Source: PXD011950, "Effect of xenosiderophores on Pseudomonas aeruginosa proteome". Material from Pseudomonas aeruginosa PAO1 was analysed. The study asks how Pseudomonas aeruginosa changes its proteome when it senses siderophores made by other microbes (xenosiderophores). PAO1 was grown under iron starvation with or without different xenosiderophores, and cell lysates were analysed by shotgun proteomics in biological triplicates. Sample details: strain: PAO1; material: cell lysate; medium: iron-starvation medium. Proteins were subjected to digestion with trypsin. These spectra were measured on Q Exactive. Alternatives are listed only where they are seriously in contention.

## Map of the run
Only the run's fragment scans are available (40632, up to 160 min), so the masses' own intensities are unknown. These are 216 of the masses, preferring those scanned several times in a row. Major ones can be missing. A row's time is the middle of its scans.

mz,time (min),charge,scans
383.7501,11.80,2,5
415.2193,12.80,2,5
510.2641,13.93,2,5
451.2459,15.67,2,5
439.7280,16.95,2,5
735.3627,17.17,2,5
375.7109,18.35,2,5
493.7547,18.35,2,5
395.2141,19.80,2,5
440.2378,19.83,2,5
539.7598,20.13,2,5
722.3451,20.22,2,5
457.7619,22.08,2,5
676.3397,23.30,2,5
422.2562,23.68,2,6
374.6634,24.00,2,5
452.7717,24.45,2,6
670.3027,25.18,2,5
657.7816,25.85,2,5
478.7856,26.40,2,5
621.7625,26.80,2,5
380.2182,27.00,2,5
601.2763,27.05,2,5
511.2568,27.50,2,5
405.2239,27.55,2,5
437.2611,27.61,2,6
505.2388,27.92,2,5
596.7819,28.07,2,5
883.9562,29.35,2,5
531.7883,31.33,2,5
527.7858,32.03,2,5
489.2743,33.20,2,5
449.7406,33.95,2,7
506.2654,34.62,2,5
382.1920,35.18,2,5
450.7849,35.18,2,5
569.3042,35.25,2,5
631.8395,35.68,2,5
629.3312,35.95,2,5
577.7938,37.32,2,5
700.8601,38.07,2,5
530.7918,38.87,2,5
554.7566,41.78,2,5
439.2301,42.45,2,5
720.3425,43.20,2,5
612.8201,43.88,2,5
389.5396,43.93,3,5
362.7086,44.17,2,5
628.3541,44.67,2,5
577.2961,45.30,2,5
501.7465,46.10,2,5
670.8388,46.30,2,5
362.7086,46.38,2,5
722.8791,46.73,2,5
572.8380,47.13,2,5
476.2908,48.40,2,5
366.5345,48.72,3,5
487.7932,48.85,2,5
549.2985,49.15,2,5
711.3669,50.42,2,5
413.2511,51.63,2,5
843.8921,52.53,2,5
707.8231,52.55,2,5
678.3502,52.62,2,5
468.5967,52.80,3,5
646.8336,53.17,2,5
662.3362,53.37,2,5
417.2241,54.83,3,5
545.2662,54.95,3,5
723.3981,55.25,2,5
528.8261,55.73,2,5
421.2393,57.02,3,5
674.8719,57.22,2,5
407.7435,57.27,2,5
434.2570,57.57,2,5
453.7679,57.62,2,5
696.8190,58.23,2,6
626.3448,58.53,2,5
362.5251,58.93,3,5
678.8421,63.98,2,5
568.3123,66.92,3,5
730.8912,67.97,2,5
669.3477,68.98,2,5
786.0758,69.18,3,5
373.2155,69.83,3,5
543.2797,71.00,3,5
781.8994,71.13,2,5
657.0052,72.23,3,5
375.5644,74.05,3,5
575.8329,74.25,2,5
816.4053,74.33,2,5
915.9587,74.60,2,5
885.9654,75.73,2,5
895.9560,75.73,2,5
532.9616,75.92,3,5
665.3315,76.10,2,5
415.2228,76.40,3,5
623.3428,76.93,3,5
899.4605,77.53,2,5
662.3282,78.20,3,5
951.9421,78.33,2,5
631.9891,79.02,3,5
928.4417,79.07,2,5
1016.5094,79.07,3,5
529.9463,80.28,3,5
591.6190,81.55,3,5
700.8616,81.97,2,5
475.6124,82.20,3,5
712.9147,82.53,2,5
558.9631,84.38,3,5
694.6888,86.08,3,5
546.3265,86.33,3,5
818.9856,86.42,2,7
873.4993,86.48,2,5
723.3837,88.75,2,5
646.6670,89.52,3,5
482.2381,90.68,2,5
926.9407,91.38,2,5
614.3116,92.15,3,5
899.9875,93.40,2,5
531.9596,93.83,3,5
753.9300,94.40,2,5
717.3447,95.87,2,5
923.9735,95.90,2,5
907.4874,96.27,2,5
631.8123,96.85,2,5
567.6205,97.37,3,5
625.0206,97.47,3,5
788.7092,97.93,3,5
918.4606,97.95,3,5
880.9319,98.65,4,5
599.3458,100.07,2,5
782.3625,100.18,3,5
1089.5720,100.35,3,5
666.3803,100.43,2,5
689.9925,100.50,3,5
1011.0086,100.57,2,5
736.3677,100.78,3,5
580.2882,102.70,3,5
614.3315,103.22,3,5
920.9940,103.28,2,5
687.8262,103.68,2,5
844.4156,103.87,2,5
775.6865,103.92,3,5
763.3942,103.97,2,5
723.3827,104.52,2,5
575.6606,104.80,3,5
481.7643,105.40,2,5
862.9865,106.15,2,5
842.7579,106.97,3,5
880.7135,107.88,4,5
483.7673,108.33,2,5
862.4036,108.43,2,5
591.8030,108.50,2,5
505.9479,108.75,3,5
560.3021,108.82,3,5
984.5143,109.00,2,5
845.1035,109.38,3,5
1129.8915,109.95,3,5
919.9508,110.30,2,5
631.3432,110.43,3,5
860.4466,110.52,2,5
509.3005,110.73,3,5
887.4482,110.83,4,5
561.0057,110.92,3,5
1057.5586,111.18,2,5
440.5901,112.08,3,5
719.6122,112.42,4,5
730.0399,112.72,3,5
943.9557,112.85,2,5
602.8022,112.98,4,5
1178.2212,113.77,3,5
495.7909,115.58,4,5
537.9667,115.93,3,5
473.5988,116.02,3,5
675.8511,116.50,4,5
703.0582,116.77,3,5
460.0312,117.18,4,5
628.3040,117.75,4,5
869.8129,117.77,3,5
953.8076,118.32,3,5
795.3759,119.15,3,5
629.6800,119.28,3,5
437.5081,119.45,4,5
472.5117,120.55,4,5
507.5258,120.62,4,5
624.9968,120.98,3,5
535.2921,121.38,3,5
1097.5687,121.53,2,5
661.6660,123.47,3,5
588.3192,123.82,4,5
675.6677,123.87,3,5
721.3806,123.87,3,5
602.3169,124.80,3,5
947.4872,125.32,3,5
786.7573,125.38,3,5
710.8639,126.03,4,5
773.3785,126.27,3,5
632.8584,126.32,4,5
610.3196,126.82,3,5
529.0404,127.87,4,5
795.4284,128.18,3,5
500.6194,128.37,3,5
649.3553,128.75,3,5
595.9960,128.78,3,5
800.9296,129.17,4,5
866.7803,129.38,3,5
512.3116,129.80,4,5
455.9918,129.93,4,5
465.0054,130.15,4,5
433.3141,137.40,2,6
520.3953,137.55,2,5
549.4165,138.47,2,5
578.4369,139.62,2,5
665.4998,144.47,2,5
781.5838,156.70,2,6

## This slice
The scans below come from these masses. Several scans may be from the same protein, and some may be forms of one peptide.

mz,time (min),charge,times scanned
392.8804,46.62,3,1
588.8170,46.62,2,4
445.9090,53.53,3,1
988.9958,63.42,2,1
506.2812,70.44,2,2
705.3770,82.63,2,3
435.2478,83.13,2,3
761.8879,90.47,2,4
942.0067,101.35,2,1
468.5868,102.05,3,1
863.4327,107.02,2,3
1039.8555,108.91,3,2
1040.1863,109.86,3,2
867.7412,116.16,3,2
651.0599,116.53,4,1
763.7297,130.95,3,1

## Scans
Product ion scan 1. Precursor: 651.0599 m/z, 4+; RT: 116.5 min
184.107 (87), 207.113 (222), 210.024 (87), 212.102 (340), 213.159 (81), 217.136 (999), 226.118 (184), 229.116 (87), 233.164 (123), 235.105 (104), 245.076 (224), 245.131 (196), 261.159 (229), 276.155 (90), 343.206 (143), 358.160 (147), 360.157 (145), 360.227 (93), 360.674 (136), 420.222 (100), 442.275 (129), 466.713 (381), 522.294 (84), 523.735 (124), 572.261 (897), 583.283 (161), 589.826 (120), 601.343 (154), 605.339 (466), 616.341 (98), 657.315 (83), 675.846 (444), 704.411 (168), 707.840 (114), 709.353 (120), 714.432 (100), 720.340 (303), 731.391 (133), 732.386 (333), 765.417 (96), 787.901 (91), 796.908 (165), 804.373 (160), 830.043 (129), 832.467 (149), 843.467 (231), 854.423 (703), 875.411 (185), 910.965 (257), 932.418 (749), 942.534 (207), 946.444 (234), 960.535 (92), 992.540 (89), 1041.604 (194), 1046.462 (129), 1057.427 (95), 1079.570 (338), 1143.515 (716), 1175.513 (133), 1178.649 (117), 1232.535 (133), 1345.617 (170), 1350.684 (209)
Peaks accounted for: y4 = 420.222, y5 = 583.283, y6 = 720.340, y6^2 = 360.674, y8 = 932.418, y8^2 = 466.713, y9 = 1046.462, y9^2 = 523.735, y10 = 1143.515, y10^2 = 572.261, y12^2 = 657.315, y13^2 = 707.840, y23^3 = 830.043, b13 = 1345.617, b17-NH3^2 = 875.411
Top candidate: LGLTNSHFMDATGLPNPDHYSSAR
How sure: 90%
Other possibilities: nothing close
From: serine-type D-Ala-D-Ala carboxypeptidase (dacC, G3XD74)
Probably mixed in: MLDEIGDVSNIDKFVEK (3+), giving b2 = 245.131, y2 = 276.155, b3 = 360.157, y4 = 522.294, y6 = 765.417, y8 = 992.540, y9 = 1079.570, y12 = 1350.684

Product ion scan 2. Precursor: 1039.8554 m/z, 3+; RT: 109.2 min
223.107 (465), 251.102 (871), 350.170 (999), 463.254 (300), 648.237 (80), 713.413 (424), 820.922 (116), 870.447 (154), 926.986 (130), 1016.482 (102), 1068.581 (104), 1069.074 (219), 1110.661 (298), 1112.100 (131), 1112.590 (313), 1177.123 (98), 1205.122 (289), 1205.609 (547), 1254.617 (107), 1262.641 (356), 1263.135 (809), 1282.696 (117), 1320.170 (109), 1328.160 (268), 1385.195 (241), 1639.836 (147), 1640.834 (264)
Peaks accounted for: y7 = 713.413, y10 = 1110.661, y12 = 1282.696, y15 = 1639.836, y20^2 = 1068.581, y21^2 = 1112.100, y23^2 = 1205.122, y24^2 = 1262.641, y25^2 = 1328.160, b2 = 251.102, b3 = 350.170, b4 = 463.254, a2 = 223.107, y20^2 M+1 = 1069.074, y24^2 M+1 = 1263.135, y15 M+1 = 1640.834
Top candidate: SYVLMDGESGQVLVENNGDQRLPPASLTK
How sure: 90%
Other possibilities: nothing close
From: serine-type D-Ala-D-Ala carboxypeptidase (dacC, G3XD74)

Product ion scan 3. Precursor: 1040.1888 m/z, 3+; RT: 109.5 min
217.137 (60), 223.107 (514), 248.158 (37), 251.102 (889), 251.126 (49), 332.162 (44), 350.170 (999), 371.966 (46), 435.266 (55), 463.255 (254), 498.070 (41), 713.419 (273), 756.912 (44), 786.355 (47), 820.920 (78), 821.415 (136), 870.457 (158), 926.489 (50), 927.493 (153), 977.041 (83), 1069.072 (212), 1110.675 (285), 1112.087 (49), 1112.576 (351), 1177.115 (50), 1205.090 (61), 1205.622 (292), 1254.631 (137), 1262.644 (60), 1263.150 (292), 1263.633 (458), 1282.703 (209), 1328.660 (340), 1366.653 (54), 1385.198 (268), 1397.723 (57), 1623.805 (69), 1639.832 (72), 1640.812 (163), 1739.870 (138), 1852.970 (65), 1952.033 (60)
Relative to scan 2, this peptide measures about 1.00 Da heavier. Shared peaks include that scan's b2, b3, b4, y7, y10 and y12. Shifted by that mass, divided by the ion's charge: that scan's y15 to 1640.812, y20^2 to 1069.072, y21^2 to 1112.576, y23^2 to 1205.622, y24^2 to 1263.150.
Peaks accounted for: y2 = 248.158, y7 = 713.419, y10 = 1110.675, y12 = 1282.703, y13 = 1397.723, y15 = 1640.812, y15^2 = 820.920, y16 = 1739.870, y16^2 = 870.457, y17 = 1852.970, y18 = 1952.033, y20^2 = 1069.072, y21^2 = 1112.576, y22^2 = 1177.115, y23^2 = 1205.622, y24^2 = 1263.150, y25^2 = 1328.660, y26^2 = 1385.198, b2 = 251.102, b3 = 350.170, b4 = 463.255, y15-NH3 = 1623.805, y24-NH3^2 = 1254.631, b3-H2O = 332.162, a2 = 223.107, y15^2 M+1 = 821.415
Top candidate: SYVLMDGESGQVLVENN(deam)GDQRLPPASLTK
How sure: 95%
Other possibilities: nothing close
From: serine-type D-Ala-D-Ala carboxypeptidase (dacC, G3XD74)

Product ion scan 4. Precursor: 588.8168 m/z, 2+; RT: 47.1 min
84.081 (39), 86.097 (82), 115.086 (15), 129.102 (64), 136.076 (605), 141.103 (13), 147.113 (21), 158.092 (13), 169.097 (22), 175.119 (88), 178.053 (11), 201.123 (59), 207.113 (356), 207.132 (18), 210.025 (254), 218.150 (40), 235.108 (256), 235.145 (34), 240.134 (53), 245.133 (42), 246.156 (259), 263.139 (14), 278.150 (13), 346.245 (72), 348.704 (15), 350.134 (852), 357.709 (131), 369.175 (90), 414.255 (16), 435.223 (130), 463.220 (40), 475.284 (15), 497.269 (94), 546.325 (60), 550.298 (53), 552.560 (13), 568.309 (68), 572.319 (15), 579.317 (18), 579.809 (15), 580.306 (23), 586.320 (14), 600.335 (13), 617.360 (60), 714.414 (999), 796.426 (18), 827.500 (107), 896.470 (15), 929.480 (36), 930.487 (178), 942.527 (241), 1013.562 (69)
Peaks accounted for: y1 = 147.113, y2 = 218.150, y3 = 346.245, y4 = 475.284, y5 = 546.325, y6 = 617.360, y7 = 714.414, y7^2 = 357.709, y8 = 827.500, y8^2 = 414.255, y9 = 942.527, y10 = 1013.562, b2 = 235.108, b3 = 350.134, b4 = 463.220, y1-H2O = 129.102, y2-NH3 = 201.123, y6-NH3 = 600.335, y7-H2O^2 = 348.704, a2 = 207.113, a4 = 435.223, prec-H2O^2 = 579.809, prec-NH3^2 = 580.306, int PA-CO = 141.103, int PA = 169.097, int PAA = 240.134, int PAAE = 369.175, int PAAEK = 497.269, int PAAEKA = 568.309, Imm-K-NH3 = 84.081, Imm-L/I = 86.097, Imm-Y = 136.076
Top candidate: YADLPAAEKAK
How sure: 99%
Other possibilities: nothing close
From: Adenosylhomocysteinase (ahcY, Q9I685)

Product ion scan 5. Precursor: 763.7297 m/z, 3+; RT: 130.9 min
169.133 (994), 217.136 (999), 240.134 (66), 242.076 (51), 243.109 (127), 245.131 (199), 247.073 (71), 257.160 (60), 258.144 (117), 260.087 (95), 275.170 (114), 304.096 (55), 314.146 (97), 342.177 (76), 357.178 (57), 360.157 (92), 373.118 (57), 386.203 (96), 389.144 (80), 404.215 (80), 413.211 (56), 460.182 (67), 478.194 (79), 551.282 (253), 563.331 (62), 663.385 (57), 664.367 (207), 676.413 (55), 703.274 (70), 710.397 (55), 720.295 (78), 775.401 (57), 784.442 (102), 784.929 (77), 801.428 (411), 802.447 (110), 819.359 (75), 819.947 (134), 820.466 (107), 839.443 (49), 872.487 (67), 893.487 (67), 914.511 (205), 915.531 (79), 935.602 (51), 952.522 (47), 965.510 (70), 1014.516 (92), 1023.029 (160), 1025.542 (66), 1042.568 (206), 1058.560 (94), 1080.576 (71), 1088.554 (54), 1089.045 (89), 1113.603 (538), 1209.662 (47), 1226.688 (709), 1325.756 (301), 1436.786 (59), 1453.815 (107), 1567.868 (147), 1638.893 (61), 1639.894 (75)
Peaks accounted for: y2 = 275.170, y3 = 404.215, y4 = 551.282, y5 = 664.367, y6 = 801.428, y7 = 914.511, y8 = 1042.568, y9 = 1113.603, y10 = 1226.688, y11 = 1325.756, y11^2 = 663.385, y12 = 1453.815, y13 = 1567.868, y13^2 = 784.442, y14 = 1638.893, y14^2 = 819.947, y15^2 = 893.487, y17^2 = 965.510, y18^2 = 1023.029, y19^2 = 1088.554, b2 = 245.131, b3 = 360.157, y2-H2O = 257.160, y2-NH3 = 258.144, y3-H2O = 386.203, y8-NH3 = 1025.542, y10-NH3 = 1209.662, y12-NH3 = 1436.786, y18-NH3^2 = 1014.516, a2 = 217.136, int DGS-H2O = 242.076, int NQ = 243.109, int MD = 247.073, int DGS = 260.087, int MDG = 304.096, int ANQ = 314.146, int NQV = 342.177, y14 M+1 = 1639.894
Top candidate: IMDGSFANQVLAQIHLFEQK
How sure: 99%
Other possibilities: nothing close
From: Adenosylhomocysteinase (ahcY, Q9I685)

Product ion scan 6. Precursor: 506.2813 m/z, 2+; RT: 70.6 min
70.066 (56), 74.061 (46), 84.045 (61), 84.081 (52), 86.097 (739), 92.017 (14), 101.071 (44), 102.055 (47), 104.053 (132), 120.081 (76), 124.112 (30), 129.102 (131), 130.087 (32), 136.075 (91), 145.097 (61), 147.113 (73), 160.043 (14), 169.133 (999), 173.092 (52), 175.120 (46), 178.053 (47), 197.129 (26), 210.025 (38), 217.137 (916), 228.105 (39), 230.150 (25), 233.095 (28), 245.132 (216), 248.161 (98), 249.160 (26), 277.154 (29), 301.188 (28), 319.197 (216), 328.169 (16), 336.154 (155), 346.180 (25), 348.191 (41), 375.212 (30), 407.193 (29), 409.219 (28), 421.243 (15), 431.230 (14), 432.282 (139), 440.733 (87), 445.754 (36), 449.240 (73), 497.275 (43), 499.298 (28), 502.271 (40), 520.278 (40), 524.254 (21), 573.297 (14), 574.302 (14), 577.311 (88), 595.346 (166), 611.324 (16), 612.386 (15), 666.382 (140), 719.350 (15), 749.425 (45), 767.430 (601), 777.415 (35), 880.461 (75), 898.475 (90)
Peaks accounted for: y1 = 147.113, y2 = 248.161, y3 = 319.197, y4 = 432.282, y5 = 595.346, y6 = 666.382, y7 = 767.430, y8 = 898.475, b2 = 245.132, b3 = 346.180, y1-H2O = 129.102, y1-NH3 = 130.087, y2-H2O = 230.150, y3-H2O = 301.188, y7-H2O = 749.425, y7-H2O^2 = 375.212, y8-H2O = 880.461, y8-H2O^2 = 440.733, b3-H2O = 328.169, a2 = 217.137, prec-H2O^2 = 497.275, int TA-CO = 145.097, int TA = 173.092, int MT = 233.095, int YI-CO = 249.160, int YI = 277.154, int TAY = 336.154, int AYI = 348.191, int TAYI = 449.240, Imm-T = 74.061, Imm-K-NH3 = 84.081, Imm-L/I = 86.097, Imm-M = 104.053, Imm-Y = 136.075
Top candidate: LMTAYIATK
How sure: 99%
Other possibilities: nothing close
From: serine-type D-Ala-D-Ala carboxypeptidase (dacC, G3XD74)

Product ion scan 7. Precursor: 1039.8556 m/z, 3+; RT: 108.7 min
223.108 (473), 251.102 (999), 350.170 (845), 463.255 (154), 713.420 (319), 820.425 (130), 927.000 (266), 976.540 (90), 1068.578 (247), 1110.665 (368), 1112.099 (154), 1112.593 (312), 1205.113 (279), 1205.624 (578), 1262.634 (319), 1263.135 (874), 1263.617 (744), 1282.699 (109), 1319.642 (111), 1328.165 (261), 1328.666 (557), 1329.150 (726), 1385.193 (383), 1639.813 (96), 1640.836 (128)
The same precursor as scan 2. The peaks in common include scan 2's y7, y10, y12, y20^2, y21^2, y23^2, y24^2 and y25^2.
Peaks accounted for: y7 = 713.420, y10 = 1110.665, y12 = 1282.699, y15^2 = 820.425, y20^2 = 1068.578, y21^2 = 1112.099, y23^2 = 1205.113, y24^2 = 1262.634, y25^2 = 1328.165, b2 = 251.102, b3 = 350.170, b4 = 463.255, y25-NH3^2 = 1319.642, a2 = 223.108, y21^2 M+1 = 1112.593, y23^2 M+1 = 1205.624, y24^2 M+1 = 1263.135, y25^2 M+1 = 1328.666
Top candidate: SYVLMDGESGQVLVENNGDQRLPPASLTK
How sure: 90%
Other possibilities: nothing close
From: serine-type D-Ala-D-Ala carboxypeptidase (dacC, G3XD74)

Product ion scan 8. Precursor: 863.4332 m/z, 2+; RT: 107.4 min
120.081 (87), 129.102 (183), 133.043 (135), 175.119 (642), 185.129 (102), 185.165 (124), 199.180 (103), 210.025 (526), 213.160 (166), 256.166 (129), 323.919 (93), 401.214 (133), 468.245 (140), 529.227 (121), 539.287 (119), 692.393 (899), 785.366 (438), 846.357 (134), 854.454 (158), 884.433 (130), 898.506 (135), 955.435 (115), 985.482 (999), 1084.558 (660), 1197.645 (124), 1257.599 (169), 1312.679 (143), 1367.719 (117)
Peaks accounted for: y1 = 175.119, y6 = 785.366, y7 = 884.433, y8 = 985.482, y9 = 1084.558, y10 = 1197.645, y11 = 1312.679, b5 = 529.227, int LV-CO = 185.165, int LV = 213.160
Top candidate: IGENDLVTVSEHAWR
How sure: 99%
Other possibilities: nothing close
From: serine-type D-Ala-D-Ala carboxypeptidase (dacC, G3XD74)

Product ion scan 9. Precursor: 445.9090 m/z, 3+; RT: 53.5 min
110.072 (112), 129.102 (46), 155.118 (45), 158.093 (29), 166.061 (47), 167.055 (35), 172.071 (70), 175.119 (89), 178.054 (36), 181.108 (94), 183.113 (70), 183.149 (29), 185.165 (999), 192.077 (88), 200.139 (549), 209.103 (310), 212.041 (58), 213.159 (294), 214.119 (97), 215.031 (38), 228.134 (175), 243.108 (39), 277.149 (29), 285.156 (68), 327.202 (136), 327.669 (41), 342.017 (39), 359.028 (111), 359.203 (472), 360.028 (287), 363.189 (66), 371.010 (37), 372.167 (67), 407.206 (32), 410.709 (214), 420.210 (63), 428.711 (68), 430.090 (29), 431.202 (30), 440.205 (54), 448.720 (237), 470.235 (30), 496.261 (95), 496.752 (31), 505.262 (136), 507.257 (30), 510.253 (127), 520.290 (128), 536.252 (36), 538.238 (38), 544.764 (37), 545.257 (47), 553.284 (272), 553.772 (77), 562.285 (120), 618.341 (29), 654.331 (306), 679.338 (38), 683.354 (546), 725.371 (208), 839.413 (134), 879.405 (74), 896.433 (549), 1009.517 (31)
Peaks accounted for: y1 = 175.119, y3 = 359.203, y4 = 496.261, y5 = 553.284, y5^2 = 277.149, y6 = 654.331, y6^2 = 327.669, y7 = 725.371, y7^2 = 363.189, y8 = 839.413, y8^2 = 420.210, y9 = 896.433, y9^2 = 448.720, y10 = 1009.517, y10^2 = 505.262, y11^2 = 562.285, b2 = 213.159, b3 = 327.202, y1-NH3 = 158.093, y5-NH3 = 536.252, y9-NH3 = 879.405, y9-NH3^2 = 440.205, y10-NH3^2 = 496.752, y11-NH3^2 = 553.772, a2 = 185.165, int GN = 172.071, int NL-CO = 200.139, int VN = 214.119, int NL = 228.134, int GNA = 243.108, int NLG = 285.156, Imm-H = 110.072
Top candidate: LVNLGNATGHPSR
How sure: 99%
Other possibilities: nothing close
From: Adenosylhomocysteinase (ahcY, Q9I685)

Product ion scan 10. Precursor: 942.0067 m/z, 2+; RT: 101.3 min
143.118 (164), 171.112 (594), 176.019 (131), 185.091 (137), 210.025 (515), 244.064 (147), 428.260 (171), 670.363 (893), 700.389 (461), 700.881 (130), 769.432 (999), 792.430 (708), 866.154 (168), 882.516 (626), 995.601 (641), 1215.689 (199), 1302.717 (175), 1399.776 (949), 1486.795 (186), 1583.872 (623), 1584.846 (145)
Peaks accounted for: y4 = 428.260, y7 = 670.363, y8 = 769.432, y9 = 882.516, y10 = 995.601, y12 = 1215.689, y13 = 1302.717, y14 = 1399.776, y14^2 = 700.389, y15 = 1486.795, y16^2 = 792.430, b2 = 171.112, a2 = 143.118, int PS = 185.091
Top candidate: VAEPSPSGYLIVGANPVGR
How sure: 99%
Other possibilities: nothing close
From: Probable sodium/hydrogen antiporter (PA3739, Q9HXQ5)

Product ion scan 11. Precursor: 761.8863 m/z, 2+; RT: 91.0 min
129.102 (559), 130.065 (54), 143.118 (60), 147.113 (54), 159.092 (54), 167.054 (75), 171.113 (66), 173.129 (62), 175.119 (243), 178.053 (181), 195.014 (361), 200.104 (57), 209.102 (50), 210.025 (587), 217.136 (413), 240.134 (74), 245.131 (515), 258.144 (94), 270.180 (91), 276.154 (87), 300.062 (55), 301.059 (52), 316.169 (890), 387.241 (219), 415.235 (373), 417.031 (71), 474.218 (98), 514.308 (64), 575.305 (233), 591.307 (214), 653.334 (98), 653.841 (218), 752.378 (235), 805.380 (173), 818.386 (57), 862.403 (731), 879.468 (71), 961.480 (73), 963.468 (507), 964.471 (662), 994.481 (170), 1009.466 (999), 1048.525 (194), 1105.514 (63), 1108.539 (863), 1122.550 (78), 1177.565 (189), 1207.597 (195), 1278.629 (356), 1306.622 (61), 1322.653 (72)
Peaks accounted for: y1 = 175.119, y7 = 805.380, y8 = 862.403, y9 = 1009.466, y10 = 1108.539, y11 = 1207.597, y12 = 1278.629, b2 = 245.131, b3 = 316.169, b4 = 415.235, b5 = 514.308, a2 = 217.136, a4 = 387.241, int AV-CO = 143.118, int AV = 171.113, int QA = 200.104, int AVV = 270.180
Top candidate: MIAVVFGTNSEQAR
How sure: 99%
Other possibilities: nothing close
From: serine-type D-Ala-D-Ala carboxypeptidase (dacC, G3XD74)

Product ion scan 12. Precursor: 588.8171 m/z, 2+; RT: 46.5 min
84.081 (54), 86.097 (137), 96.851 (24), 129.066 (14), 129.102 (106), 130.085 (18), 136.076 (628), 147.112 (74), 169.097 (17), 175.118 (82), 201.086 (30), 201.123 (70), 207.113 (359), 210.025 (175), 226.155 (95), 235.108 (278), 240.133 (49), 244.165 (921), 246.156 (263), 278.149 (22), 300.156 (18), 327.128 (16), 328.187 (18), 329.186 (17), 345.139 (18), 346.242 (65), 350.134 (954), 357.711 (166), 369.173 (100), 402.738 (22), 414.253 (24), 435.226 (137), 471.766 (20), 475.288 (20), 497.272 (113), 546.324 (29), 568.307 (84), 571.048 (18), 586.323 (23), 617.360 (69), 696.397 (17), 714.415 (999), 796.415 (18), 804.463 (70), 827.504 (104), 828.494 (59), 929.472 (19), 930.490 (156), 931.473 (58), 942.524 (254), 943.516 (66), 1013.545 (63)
The same precursor as scan 4. The peaks in common include that scan's y4, y5, y6, y7, y7^2, y8, y8^2 and y9.
Peaks accounted for: y1 = 147.112, y3 = 346.242, y4 = 475.288, y5 = 546.324, y6 = 617.360, y7 = 714.415, y7^2 = 357.711, y8 = 827.504, y8^2 = 414.253, y9 = 942.524, y9^2 = 471.766, b2 = 235.108, b3 = 350.134, y1-H2O = 129.102, y1-NH3 = 130.085, y2-NH3 = 201.123, y7-H2O = 696.397, a2 = 207.113, int PA = 169.097, int AE = 201.086, int PAA = 240.133, int ADL = 300.156, int PAAE = 369.173, int PAAEK = 497.272, int PAAEKA = 568.307, Imm-K-NH3 = 84.081, Imm-L/I = 86.097, Imm-Y = 136.076
Top candidate: YADLPAAEKAK
How sure: 99%
Other possibilities: nothing close
From: Adenosylhomocysteinase (ahcY, Q9I685)

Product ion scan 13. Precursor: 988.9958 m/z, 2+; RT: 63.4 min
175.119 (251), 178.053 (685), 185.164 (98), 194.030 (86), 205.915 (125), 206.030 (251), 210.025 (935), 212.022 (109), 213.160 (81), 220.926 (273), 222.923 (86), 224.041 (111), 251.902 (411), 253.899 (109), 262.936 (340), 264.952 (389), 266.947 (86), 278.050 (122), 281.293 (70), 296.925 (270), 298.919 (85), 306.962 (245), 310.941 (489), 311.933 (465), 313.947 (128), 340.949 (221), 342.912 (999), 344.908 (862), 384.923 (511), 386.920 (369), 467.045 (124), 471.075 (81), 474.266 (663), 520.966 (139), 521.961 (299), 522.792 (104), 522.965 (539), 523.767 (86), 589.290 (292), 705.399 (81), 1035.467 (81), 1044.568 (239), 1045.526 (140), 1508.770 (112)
Peaks accounted for: none
Top candidate: not identified

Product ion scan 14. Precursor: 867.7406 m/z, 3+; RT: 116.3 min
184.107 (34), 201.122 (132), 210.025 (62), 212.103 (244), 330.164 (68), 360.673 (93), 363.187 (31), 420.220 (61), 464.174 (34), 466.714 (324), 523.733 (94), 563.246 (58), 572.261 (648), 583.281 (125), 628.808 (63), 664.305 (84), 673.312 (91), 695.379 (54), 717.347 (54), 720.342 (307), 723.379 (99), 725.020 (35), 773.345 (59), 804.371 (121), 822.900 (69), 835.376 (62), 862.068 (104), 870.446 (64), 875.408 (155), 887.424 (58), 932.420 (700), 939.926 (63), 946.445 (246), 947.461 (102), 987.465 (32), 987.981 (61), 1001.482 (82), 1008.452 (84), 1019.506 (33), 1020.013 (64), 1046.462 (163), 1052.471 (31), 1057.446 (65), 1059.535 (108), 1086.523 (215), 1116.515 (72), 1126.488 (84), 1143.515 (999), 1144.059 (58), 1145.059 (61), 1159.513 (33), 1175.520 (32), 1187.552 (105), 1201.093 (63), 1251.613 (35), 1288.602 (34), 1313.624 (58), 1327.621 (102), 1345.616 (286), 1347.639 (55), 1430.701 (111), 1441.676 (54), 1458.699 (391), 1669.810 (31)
The same neutral mass as scan 1, in a different charge state and at about the same time. The peaks in common include that scan's y6, y6^2, y8, y8^2, y9, y9^2, y10 and y10^2.
Peaks accounted for: y4 = 420.220, y5 = 583.281, y6 = 720.342, y6^2 = 360.673, y7 = 835.376, y8 = 932.420, y8^2 = 466.714, y9 = 1046.462, y9^2 = 523.733, y10 = 1143.515, y10^2 = 572.261, y11^2 = 628.808, y12 = 1313.624, y17^2 = 939.926, y18^2 = 1008.452, y21^2 = 1159.513, y21^3 = 773.345, b7 = 723.379, b8 = 870.446, b9 = 1001.482, b10 = 1116.515, b11 = 1187.552, b12 = 1288.602, b13 = 1345.616, b13^2 = 673.312, b14 = 1458.699, b16 = 1669.810, y10-NH3 = 1126.488, b13-H2O = 1327.621, b13-H2O^2 = 664.305, b14-NH3 = 1441.676, b17-NH3^2 = 875.408, a7 = 695.379, a14 = 1430.701, prec-NH3^3 = 862.068, int PN-CO = 184.107, int PN = 212.103
Top candidate: LGLTNSHFMDATGLPNPDHYSSAR
How sure: 99%
Other possibilities: nothing close
From: serine-type D-Ala-D-Ala carboxypeptidase (dacC, G3XD74)

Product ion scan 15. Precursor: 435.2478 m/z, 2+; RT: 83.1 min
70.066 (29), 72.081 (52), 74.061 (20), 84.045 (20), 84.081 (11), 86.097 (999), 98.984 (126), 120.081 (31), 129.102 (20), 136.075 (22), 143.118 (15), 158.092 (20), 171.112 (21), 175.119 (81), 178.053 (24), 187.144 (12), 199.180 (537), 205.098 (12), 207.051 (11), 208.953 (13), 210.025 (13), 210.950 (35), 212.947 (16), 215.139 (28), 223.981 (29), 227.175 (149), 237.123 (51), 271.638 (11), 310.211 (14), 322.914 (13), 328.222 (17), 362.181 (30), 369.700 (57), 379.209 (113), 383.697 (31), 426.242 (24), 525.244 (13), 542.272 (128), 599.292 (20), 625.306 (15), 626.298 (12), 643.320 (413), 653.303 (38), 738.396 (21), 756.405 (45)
Peaks accounted for: y1 = 175.119, y3 = 379.209, y4 = 542.272, y4^2 = 271.638, y5 = 643.320, y6 = 756.405, b2 = 227.175, b3 = 328.222, y1-NH3 = 158.092, y3-NH3 = 362.181, y4-NH3 = 525.244, y5-H2O = 625.306, y5-NH3 = 626.298, y6-H2O = 738.396, y6-H2O^2 = 369.700, b3-H2O = 310.211, a2 = 199.180, prec-H2O^2 = 426.242, int LT-CO = 187.144, int GF = 205.098, int LT = 215.139, Imm-T = 74.061, Imm-L/I = 86.097, Imm-F = 120.081, Imm-Y = 136.075
Top candidate: LLTYGFR
How sure: 99%
Other possibilities: nothing close
From: serine-type D-Ala-D-Ala carboxypeptidase (dacC, G3XD74)

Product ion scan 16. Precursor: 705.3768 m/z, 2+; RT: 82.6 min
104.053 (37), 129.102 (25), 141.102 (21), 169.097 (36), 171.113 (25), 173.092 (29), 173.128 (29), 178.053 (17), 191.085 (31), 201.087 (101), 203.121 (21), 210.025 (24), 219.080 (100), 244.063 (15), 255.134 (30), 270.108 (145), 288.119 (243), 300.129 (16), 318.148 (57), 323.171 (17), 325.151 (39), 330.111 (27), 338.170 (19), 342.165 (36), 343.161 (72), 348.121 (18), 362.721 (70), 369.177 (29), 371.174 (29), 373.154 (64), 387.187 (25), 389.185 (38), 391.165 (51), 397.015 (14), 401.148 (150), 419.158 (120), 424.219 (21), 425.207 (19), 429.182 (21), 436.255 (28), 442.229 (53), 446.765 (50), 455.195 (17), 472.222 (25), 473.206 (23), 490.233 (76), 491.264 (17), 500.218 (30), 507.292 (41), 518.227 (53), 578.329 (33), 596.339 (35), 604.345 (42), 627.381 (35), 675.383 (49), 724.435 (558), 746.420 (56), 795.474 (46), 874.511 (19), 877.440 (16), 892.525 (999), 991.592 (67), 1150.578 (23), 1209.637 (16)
Peaks accounted for: y6 = 627.381, y7 = 724.435, y7^2 = 362.721, y8 = 795.474, y9 = 892.525, y9^2 = 446.765, y10 = 991.592, b2 = 201.087, b3 = 288.119, b4 = 419.158, b5 = 518.227, y1-H2O = 129.102, b3-H2O = 270.108, b4-H2O = 401.148, b5-H2O = 500.218, a2 = 173.092, a4 = 391.165, a5 = 490.233, int PA-CO = 141.102, int PA = 169.097, int SM-CO = 191.085, int SM = 219.080, int SMV = 318.148, int PPQ = 323.171, int ESM-H2O = 330.111, int ESM = 348.121, int PPQL = 436.255, int PAPPQ = 491.264, int PPQLA = 507.292, int PPQLAA = 578.329, int PAPPQL = 604.345, Imm-M = 104.053
Top candidate: AESMVPAPPQLAAK
How sure: 99%
Other possibilities: nothing close
From: serine-type D-Ala-D-Ala carboxypeptidase (dacC, G3XD74)

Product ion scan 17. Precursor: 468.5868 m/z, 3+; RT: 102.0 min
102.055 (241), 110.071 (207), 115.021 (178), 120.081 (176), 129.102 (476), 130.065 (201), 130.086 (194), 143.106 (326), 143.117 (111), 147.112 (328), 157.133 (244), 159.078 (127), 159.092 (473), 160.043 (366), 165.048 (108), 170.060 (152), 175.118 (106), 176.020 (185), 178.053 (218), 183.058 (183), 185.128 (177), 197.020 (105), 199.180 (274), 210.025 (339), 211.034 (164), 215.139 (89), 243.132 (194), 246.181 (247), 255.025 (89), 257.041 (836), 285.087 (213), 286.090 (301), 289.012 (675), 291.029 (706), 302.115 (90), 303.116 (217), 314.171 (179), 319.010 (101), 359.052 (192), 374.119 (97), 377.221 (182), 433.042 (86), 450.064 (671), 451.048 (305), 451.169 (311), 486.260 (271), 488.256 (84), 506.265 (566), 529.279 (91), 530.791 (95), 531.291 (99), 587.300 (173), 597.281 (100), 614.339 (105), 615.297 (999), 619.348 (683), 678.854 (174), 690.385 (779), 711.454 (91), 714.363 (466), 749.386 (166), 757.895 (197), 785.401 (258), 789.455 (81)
Peaks accounted for: y1 = 147.112, y2 = 246.181, y3 = 377.221, y4 = 506.265, y5 = 619.348, y6 = 690.385, y7 = 789.455, b4 = 486.260, b5 = 615.297, b6 = 714.363, b7 = 785.401, y1-H2O = 129.102, y1-NH3 = 130.086, y4-H2O = 488.256, b5-H2O = 597.281, a5 = 587.300, int ALE = 314.171, int DEE = 374.119, Imm-E = 102.055
Top candidate: KLDEEVALEMVK
How sure: 99%
Other possibilities: nothing close
From: Adenosylhomocysteinase (ahcY, Q9I685)

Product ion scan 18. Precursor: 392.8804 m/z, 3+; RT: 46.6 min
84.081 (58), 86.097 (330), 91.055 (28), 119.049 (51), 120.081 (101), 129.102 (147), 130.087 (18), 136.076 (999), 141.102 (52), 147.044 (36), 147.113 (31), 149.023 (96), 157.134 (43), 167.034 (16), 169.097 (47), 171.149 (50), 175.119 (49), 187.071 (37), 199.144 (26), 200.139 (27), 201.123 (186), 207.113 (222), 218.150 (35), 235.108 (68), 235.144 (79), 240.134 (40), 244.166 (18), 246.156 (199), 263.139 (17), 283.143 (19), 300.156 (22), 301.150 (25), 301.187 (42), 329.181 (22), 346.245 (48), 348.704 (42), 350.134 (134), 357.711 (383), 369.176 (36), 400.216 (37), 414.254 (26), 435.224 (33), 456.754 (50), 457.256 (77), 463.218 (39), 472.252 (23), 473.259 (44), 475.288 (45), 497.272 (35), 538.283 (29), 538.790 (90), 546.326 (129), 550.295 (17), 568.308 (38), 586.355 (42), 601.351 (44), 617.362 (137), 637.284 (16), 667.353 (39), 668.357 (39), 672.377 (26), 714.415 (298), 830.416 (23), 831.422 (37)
Same neutral mass as scan 12, in a different charge state and at about the same time. Recurring here: that scan's y1, y3, y4, y5, y6, y7, y7^2 and y8^2.
Peaks accounted for: y1 = 147.113, y2 = 218.150, y3 = 346.245, y4 = 475.288, y5 = 546.326, y6 = 617.362, y7 = 714.415, y7^2 = 357.711, y8^2 = 414.254, b2 = 235.108, b3 = 350.134, b4 = 463.218, y1-H2O = 129.102, y1-NH3 = 130.087, y2-H2O = 200.139, y2-NH3 = 201.123, y7-H2O^2 = 348.704, a2 = 207.113, a4 = 435.224, int PA-CO = 141.102, int PA = 169.097, int AD = 187.071, int PAA = 240.134, int ADL = 300.156, int AEK = 329.181, int PAAE = 369.176, int PAAEK = 497.272, int PAAEKA = 568.308, Imm-K-NH3 = 84.081, Imm-L/I = 86.097, Imm-Y = 136.076
Top candidate: YADLPAAEKAK
How sure: 99%
Other possibilities: nothing close
From: Adenosylhomocysteinase (ahcY, Q9I685)

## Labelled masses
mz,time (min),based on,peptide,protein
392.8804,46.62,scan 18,YADLPAAEKAK,ahcY
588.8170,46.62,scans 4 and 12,YADLPAAEKAK,ahcY
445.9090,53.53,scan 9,LVNLGNATGHPSR,ahcY
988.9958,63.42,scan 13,unassigned,-
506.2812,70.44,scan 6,LMTAYIATK,dacC
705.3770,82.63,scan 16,AESMVPAPPQLAAK,dacC
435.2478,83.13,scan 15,LLTYGFR,dacC
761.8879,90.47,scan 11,MIAVVFGTNSEQAR,dacC
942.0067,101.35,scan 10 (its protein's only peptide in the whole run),VAEPSPSGYLIVGANPVGR,Probable sodium/hydrogen antiporter (Q9HXQ5) (rests on one peptide)
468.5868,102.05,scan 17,KLDEEVALEMVK,ahcY
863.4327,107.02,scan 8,IGENDLVTVSEHAWR,dacC
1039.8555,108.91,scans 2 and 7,SYVLMDGESGQVLVENNGDQRLPPASLTK,dacC
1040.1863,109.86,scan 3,SYVLMDGESGQVLVENN(deam)GDQRLPPASLTK,dacC
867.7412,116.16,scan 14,LGLTNSHFMDATGLPNPDHYSSAR,dacC
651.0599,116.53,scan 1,LGLTNSHFMDATGLPNPDHYSSAR,dacC
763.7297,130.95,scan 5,IMDGSFANQVLAQIHLFEQK,ahcY

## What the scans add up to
- Scans 1, 2, 3, 6, 7, 8, 11, 14, 15 and 16: 7 peptides of serine-type D-Ala-D-Ala carboxypeptidase (dacC, G3XD74). These scans cover residues 25-76, 83-97, 154-177, 248-261 and 268-274 of its 386 residues.
- Scans 4, 5, 9, 12, 17 and 18: 4 peptides of Adenosylhomocysteinase (ahcY, Q9I685). These scans cover residues 373-416 and 426-437 of its 469 residues.